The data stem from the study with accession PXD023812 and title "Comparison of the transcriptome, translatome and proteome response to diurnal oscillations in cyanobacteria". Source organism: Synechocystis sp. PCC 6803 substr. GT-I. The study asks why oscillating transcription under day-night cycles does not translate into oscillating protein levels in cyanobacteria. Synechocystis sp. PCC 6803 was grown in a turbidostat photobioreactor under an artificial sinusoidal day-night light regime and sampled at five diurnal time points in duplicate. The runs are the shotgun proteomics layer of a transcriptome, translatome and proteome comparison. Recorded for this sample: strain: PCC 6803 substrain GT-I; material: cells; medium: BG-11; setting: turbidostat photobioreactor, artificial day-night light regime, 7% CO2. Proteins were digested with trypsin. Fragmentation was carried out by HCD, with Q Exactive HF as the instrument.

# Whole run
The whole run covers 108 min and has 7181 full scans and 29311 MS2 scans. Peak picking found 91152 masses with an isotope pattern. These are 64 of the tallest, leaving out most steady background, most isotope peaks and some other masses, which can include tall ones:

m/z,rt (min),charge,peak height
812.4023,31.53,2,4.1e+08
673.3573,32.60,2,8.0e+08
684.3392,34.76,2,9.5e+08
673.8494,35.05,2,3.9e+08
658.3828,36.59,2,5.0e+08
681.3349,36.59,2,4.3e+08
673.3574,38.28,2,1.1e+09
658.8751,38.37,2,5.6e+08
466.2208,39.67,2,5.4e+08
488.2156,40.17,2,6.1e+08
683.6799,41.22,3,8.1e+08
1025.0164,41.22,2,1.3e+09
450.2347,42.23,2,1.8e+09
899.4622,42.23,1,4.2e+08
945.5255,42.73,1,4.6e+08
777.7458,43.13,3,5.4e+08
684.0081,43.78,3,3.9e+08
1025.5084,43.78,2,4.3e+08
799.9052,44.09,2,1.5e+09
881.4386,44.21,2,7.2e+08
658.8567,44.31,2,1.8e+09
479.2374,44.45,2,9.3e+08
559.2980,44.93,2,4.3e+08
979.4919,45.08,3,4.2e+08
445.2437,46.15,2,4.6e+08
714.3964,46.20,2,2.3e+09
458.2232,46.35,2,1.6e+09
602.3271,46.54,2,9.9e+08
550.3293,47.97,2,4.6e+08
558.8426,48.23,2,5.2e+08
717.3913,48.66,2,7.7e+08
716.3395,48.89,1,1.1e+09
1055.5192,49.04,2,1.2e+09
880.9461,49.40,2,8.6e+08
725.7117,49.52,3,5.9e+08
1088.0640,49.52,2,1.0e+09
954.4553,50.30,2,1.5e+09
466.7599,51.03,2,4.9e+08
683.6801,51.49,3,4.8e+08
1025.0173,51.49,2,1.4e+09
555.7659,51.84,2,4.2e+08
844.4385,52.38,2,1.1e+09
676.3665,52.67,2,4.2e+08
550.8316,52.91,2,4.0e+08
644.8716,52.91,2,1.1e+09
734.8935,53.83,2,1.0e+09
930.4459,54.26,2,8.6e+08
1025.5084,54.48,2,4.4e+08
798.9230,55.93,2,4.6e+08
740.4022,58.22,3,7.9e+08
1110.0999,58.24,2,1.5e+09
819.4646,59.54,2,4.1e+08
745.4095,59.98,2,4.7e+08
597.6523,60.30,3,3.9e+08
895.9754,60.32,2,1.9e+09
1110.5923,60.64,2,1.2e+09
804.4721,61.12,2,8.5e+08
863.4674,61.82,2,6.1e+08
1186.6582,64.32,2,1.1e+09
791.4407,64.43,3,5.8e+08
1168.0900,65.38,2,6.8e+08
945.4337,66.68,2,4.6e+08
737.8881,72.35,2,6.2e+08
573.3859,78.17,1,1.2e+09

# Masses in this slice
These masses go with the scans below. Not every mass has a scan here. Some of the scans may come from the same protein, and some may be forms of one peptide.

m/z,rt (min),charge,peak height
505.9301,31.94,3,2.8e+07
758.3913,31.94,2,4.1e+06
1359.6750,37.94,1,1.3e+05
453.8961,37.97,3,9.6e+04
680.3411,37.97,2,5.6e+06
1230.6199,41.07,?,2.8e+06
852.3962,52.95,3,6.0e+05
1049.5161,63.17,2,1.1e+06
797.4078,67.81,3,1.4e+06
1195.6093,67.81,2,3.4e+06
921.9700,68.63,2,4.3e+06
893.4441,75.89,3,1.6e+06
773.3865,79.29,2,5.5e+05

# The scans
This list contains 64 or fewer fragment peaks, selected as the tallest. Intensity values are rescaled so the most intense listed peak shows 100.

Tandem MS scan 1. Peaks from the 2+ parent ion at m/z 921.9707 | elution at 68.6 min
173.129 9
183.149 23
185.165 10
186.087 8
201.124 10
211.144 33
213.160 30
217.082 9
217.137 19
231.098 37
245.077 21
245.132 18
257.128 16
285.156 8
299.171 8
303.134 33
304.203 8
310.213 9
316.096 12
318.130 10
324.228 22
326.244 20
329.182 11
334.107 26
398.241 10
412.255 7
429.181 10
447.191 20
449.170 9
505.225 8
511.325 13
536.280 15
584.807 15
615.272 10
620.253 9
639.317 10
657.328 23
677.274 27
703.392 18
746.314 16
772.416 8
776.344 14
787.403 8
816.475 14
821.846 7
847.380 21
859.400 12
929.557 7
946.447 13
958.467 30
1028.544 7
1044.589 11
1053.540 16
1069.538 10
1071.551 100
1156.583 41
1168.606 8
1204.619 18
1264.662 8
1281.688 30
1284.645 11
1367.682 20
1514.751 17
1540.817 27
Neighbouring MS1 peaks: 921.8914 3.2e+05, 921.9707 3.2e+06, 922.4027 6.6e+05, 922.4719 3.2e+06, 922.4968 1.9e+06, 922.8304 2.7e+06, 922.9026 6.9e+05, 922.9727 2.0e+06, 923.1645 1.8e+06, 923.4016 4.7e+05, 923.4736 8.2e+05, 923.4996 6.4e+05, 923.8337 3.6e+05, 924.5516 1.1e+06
Peaks accounted for:
y2+ +DP 231.098
y3+ +S 318.130
y4+ +M 449.170
b2+ +VL 213.160
b3+ +I 326.244
b8+ 787.403
b10+ +GN 958.467
b11+ +L 1071.551
b12+ +P 1168.606
b13+ +I 1281.688
y6-H2O+ 657.328
b11-H2O+ 1053.540
b13-NH3+ 1264.662
a2+ 185.165
GNL internal 285.156
MSD-H2O internal 316.096
LPI internal 324.228
MSD internal 334.107
IMSD internal 447.191
Interpretation: VLIMGSGEGNLPIIMSDP - 0.99
From: Slr1768 protein (slr1768, P73049)

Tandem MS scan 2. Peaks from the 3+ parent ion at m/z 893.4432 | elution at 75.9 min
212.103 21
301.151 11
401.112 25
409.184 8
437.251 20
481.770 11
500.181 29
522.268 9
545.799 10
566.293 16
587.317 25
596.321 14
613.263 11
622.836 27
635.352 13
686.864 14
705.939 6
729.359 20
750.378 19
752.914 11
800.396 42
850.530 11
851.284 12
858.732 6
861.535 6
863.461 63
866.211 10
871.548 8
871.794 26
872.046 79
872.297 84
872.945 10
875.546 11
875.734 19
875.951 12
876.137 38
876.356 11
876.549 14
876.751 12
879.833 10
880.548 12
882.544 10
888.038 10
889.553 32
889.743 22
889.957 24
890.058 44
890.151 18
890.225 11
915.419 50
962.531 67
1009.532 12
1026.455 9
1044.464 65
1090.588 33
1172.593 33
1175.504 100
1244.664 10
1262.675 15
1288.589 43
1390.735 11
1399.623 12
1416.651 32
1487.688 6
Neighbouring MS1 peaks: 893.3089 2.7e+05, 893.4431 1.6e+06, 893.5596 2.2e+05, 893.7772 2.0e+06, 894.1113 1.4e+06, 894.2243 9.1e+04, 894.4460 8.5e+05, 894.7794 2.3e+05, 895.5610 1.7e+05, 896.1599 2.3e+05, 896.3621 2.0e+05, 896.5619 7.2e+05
Peaks accounted for:
y3+ +YVR 437.251
y4+ +E 566.293
y5+ +Y 729.359
y6+ +A 800.396
y7+ +D 915.419
y8+ +E 1044.464
y9+ +M 1175.504
y10+ +L 1288.589
y11+ +Q 1416.651
y12+ +A 1487.688
b4+ 409.184
b5+ +I 522.268
b6+ +I 635.352
b7+ +D 750.378
b8+ +L 863.461
b9+ +V 962.531
b9++ 481.770
b10+ +Q 1090.588
b10++ 545.799
b11++ +T 596.321
b12+ +A 1262.675
b13+ +Q 1390.735
y8-H2O+ 1026.455
y11-NH3+ 1399.623
b11-H2O++ 587.317
b12-H2O+ 1244.664
b12-H2O++ 622.836
b13-H2O++ 686.864
QTA internal 301.151
Interpretation: N[+0.9840]GVHIIDLVQTAQLMEDAYEYVR - 0.90
From: Small ribosomal subunit protein uS2 (rpsB, P74071)

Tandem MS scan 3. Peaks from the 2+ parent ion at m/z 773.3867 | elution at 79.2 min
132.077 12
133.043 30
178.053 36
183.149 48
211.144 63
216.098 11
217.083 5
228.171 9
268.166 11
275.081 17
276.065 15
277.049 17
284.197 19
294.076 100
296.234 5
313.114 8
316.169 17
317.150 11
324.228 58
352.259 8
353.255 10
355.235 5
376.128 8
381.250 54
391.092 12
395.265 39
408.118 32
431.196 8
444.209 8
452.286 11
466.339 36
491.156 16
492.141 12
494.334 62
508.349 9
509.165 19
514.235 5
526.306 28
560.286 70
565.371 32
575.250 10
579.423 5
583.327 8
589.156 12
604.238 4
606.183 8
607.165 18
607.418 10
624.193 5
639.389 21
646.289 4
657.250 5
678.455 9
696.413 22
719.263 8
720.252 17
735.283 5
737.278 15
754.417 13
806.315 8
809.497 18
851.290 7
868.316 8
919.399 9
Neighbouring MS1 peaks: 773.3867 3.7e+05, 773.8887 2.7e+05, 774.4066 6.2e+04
Peaks accounted for:
y2+ +C[+57.0215]D 294.076
y3+ +N 408.118
y4+ +T 509.165
y5+ +D 624.193
y6+ +L 737.278
y7+ +M 868.316
b3+ +LGI 284.197
b4+ +P 381.250
b5+ +I 494.334
b6+ +I 607.418
b7+ +A 678.455
b8+ +M 809.497
y2-H2O+ 276.065
y3-NH3+ 391.092
y4-H2O+ 491.156
y4-NH3+ 492.141
y5-H2O+ 606.183
y5-NH3+ 607.165
y6-H2O+ 719.263
y6-NH3+ 720.252
y7-NH3+ 851.290
a4+ 353.255
a5+ 466.339
a6+ 579.423
GIP internal 268.166
IAM internal 316.169
IPI internal 324.228
TNC[+57.0215] internal 376.128
PIIA internal 395.265
AMLD internal 431.196
LDTN internal 444.209
PIIAM internal 526.306
PIIAML internal 639.389
immonium C(cam) 133.043
Interpretation: LGIPIIAMLDTNC[+57.0215]D - 0.99
From: Small ribosomal subunit protein uS2 (rpsB, P74071)

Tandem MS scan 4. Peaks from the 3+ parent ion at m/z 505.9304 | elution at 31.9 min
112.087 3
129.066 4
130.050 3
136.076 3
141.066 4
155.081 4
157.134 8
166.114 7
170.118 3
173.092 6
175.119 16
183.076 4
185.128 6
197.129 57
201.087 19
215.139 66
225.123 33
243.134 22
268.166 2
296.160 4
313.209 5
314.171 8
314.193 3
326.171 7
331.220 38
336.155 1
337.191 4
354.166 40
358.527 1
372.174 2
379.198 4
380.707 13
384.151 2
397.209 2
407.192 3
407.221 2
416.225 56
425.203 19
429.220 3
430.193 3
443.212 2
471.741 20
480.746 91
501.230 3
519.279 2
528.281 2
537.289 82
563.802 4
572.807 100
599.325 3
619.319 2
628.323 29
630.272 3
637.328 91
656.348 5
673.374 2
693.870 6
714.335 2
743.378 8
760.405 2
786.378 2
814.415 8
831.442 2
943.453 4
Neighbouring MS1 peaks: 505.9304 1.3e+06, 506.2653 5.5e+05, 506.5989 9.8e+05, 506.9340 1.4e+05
Peaks accounted for:
y1+ +R 175.119
y2+ +R 331.220
y2++ 166.114
y6+ 673.374
y6++ 337.191
y7+ +S 760.405
y7++ 380.707
y8+ +A 831.442
y8++ 416.225
y9++ +E 480.746
y10++ +L 537.289
y11++ +A 572.807
y12++ +E 637.328
y13++ +L 693.870
b2+ +EL 243.134
b3+ +E 372.174
b4+ +A 443.212
y2-H2O+ 313.209
y2-NH3+ 314.193
y3-NH3+ 429.220
y5-NH3+ 599.325
y6-NH3+ 656.348
y7-NH3+ 743.378
y8-NH3+ 814.415
y8-H2O++ 407.221
y9-NH3+ 943.453
y9-H2O++ 471.741
y10-H2O++ 528.281
y11-H2O++ 563.802
y12-H2O++ 628.323
b2-H2O+ 225.123
b3-H2O+ 354.166
b4-H2O+ 425.203
a2+ 215.139
AL-CO internal 157.134
EA-CO internal 173.092
EA-H2O internal 183.076
AL internal 185.128
EA internal 201.087
LEA-H2O internal 296.160
LEA internal 314.171
immonium R-NH3 112.087
Interpretation: ELEALEASGGIDRR - 0.99
From: Small ribosomal subunit protein uS2 (rpsB, P74071)

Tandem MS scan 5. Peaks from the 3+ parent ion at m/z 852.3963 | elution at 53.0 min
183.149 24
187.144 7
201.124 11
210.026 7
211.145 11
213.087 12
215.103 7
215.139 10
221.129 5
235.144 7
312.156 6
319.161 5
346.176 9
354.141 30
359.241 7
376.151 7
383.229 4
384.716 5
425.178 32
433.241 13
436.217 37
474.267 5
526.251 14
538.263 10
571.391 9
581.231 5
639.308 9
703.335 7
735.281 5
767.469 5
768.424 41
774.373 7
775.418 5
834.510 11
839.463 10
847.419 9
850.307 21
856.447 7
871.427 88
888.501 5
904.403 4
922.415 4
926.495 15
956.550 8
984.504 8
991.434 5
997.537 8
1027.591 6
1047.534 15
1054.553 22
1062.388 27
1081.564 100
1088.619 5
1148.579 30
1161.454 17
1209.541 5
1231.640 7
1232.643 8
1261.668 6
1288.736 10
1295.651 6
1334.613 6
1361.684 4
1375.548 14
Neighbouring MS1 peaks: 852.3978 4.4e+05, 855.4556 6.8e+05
Peaks accounted for:
y3+ +AIR 359.241
y4+ +D 474.267
y6+ +ND 703.335
y7+ +A 774.373
y8+ +P 871.427
y8++ 436.217
y9+ +I 984.504
y10+ +P 1081.564
y12+ +DV 1295.651
b6+ 735.281
b7+ +D 850.307
b9+ +PD 1062.388
b10+ +V 1161.454
b12+ +VD 1375.548
PI-CO internal 183.149
PI internal 211.145
DP internal 213.087
DV internal 215.103
PDV internal 312.156
PDVVD internal 526.251
Interpretation: MLDTNC[+57.0215]DPDVVDVPIPANDDAIR - 0.99
From: Small ribosomal subunit protein uS2 (rpsB, P74071)

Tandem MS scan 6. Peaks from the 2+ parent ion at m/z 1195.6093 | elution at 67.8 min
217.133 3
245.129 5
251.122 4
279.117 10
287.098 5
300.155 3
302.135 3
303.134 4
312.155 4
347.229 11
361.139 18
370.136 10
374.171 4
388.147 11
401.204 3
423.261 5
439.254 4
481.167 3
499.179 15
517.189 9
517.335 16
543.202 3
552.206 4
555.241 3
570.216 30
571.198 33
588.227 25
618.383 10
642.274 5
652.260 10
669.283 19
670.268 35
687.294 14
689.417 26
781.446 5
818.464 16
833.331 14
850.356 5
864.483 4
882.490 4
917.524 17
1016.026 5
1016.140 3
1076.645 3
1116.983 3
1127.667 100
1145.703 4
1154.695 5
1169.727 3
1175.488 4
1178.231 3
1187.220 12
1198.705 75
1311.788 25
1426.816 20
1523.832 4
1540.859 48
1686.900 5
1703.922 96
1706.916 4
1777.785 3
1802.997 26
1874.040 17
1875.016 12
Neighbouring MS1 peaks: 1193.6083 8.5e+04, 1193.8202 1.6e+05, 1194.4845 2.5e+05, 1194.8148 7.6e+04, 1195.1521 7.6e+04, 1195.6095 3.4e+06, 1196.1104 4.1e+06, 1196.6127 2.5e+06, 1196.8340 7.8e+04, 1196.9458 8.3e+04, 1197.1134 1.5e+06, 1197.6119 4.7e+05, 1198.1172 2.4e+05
Peaks accounted for:
y3+ +TVK 347.229
y5+ +GL 517.335
y6+ +T 618.383
y7+ +A 689.417
y8+ +E 818.464
y9+ +V 917.524
y11+ +PI 1127.667
y12+ +A 1198.705
y13+ +I 1311.788
y14+ +D 1426.816
y15+ +N 1540.859
y16+ +Y 1703.922
y17+ +V 1802.997
y18+ +A 1874.040
b3+ +DGN 287.098
b4+ +T 388.147
b5+ +E 517.189
b6+ +A 588.227
b7+ +V 687.294
b8+ +Y 850.356
y15-NH3+ 1523.832
y16-NH3+ 1686.900
b4-H2O+ 370.136
b5-H2O+ 499.179
b6-H2O+ 570.216
b6-NH3+ 571.198
b7-H2O+ 669.283
b7-NH3+ 670.268
b8-NH3+ 833.331
b11-NH3+ 1175.488
EAV internal 300.155
TEA internal 302.135
TEAV internal 401.204
PIVE internal 439.254
Interpretation: DGNTEAVYNDIAPIVEATGLTVK - 0.99
From: Deoxyribose-phosphate aldolase (deoC, P73618)

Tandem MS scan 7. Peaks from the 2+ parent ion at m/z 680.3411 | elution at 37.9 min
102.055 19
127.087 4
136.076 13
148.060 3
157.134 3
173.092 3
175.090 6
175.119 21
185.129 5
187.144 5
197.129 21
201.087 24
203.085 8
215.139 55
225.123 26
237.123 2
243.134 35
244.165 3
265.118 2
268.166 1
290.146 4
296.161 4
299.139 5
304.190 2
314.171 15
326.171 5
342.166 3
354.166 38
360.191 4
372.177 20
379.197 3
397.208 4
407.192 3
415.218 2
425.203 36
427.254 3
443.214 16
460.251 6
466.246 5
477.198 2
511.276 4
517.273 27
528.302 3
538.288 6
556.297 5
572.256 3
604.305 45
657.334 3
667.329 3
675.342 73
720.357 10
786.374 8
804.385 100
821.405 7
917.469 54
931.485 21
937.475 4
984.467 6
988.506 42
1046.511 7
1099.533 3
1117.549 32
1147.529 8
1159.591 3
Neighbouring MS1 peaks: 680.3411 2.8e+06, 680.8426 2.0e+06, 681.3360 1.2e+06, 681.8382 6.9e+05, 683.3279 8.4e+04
Compared with scan 4, the neutral mass is about 156.10 Da lighter. Recurring here: scan 4's b2+, b3+, b4+ and y1+. Moved by the same mass: that scan's y6+ to 517.273 (y5+ here), y7+ to 604.305 (y6+ here), y8+ to 675.342 (y7+ here).
Peaks accounted for:
y1+ +R 175.119
y2+ +D 290.146
y4+ +GI 460.251
y5+ +G 517.273
y6+ +S 604.305
y7+ +A 675.342
y8+ +E 804.385
y9+ +L 917.469
y10+ +A 988.506
y11+ +E 1117.549
b2+ +EL 243.134
b3+ +E 372.177
b4+ +A 443.214
b5+ +L 556.297
y7-H2O+ 657.334
y8-H2O+ 786.374
y11-H2O+ 1099.533
b2-H2O+ 225.123
b3-H2O+ 354.166
b4-H2O+ 425.203
b5-H2O+ 538.288
b6-H2O+ 667.329
a1+ 102.055
a2+ 215.139
a4+ 415.218
a5+ 528.302
AL-CO internal 157.134
EA-CO internal 173.092
AL internal 185.129
EA internal 201.087
LEA-H2O internal 296.161
LEA internal 314.171
LEAL internal 427.254
Interpretation: ELEALEASGGIDR - 0.99
From: Small ribosomal subunit protein uS2 (rpsB, P74071)
Probable co-eluting peptide: LTYYTPDYTPK (2+), giving y2+ 244.165, y6+ 720.357, y7+ 821.405, y8+ 984.467, y9+ 1147.529

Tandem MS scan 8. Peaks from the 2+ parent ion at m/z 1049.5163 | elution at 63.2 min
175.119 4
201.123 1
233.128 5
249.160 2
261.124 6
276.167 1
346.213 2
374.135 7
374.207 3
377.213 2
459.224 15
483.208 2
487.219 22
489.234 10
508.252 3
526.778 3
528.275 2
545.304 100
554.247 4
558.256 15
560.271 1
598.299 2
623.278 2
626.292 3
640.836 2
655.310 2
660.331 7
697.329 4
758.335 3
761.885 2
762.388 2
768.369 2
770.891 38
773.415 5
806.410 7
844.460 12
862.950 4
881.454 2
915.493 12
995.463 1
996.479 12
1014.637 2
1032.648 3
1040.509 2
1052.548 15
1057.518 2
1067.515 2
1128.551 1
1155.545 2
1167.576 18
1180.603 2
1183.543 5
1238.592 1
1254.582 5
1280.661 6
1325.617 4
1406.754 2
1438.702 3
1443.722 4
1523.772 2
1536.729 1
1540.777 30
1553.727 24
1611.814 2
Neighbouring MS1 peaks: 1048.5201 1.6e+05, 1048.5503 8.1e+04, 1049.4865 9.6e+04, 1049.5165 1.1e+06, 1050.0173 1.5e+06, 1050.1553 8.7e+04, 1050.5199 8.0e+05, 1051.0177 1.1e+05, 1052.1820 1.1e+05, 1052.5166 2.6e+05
Peaks accounted for:
y1+ +R 175.119
y2+ +T 276.167
y3+ +T 377.213
y5+ +PA 545.304
y6+ +D 660.331
y7+ +L 773.415
y8+ +A 844.460
y9+ +A 915.493
y10+ +H 1052.548
y10++ 526.778
y11+ +D 1167.576
y12+ +I 1280.661
y12++ 640.836
y13+ +Y 1443.722
y14+ +P 1540.777
y14++ 770.891
y15+ +A 1611.814
y15++ 806.410
y16++ +L 862.950
b3+ +[-17.0265]-QFD 374.135
b4+ +L 487.219
b5+ +A 558.256
b6+ +P 655.310
b10+ 1183.543
b11+ +A 1254.582
b12+ +A 1325.617
b13+ +L 1438.702
b14+ +D 1553.727
y5-NH3+ 528.275
y14-H2O++ 761.885
b14-H2O++ 768.369
a4+ 459.224
a10+ 1155.545
precursor-H2O++ 1040.509
PY-CO internal 233.128
PY internal 261.124
PYI internal 374.207
PYID internal 489.234
PYIDH internal 626.292
PYIDHA internal 697.329
y14-H2O++ isotope 762.388
Interpretation: [-17.0265]-QFDLAPYIDHAALDPATTR - 0.99
From: Deoxyribose-phosphate aldolase (deoC, P73618)

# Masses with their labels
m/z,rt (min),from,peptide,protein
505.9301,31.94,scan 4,ELEALEASGGIDRR,rpsB
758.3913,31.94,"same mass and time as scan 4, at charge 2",ELEALEASGGIDRR,rpsB
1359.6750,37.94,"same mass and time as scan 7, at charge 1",ELEALEASGGIDR,rpsB
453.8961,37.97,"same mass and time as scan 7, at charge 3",ELEALEASGGIDR,rpsB
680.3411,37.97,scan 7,ELEALEASGGIDR,rpsB
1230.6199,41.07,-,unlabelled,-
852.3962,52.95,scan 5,MLDTNC[+57.0215]DPDVVDVPIPANDDAIR,rpsB
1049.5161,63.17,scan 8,[-17.0265]-QFDLAPYIDHAALDPATTR,deoC
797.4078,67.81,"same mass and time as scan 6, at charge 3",DGNTEAVYNDIAPIVEATGLTVK,deoC
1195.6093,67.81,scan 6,DGNTEAVYNDIAPIVEATGLTVK,deoC
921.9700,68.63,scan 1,VLIMGSGEGNLPIIMSDP,Slr1768 protein (P73049)
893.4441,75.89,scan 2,N[+0.9840]GVHIIDLVQTAQLMEDAYEYVR,rpsB
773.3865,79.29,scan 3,LGIPIIAMLDTNC[+57.0215]D,rpsB

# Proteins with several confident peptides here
- Scans 2, 3, 4, 5 and 7: 5 peptides of Small ribosomal subunit protein uS2 (rpsB, P74071). These scans cover residues 36-58, 116-129 and 179-208 of its 269 residues.
- Scans 6 and 8: 2 peptides of Deoxyribose-phosphate aldolase (deoC, P73618). These scans cover residues 6-24 and 105-127 of its 225 residues.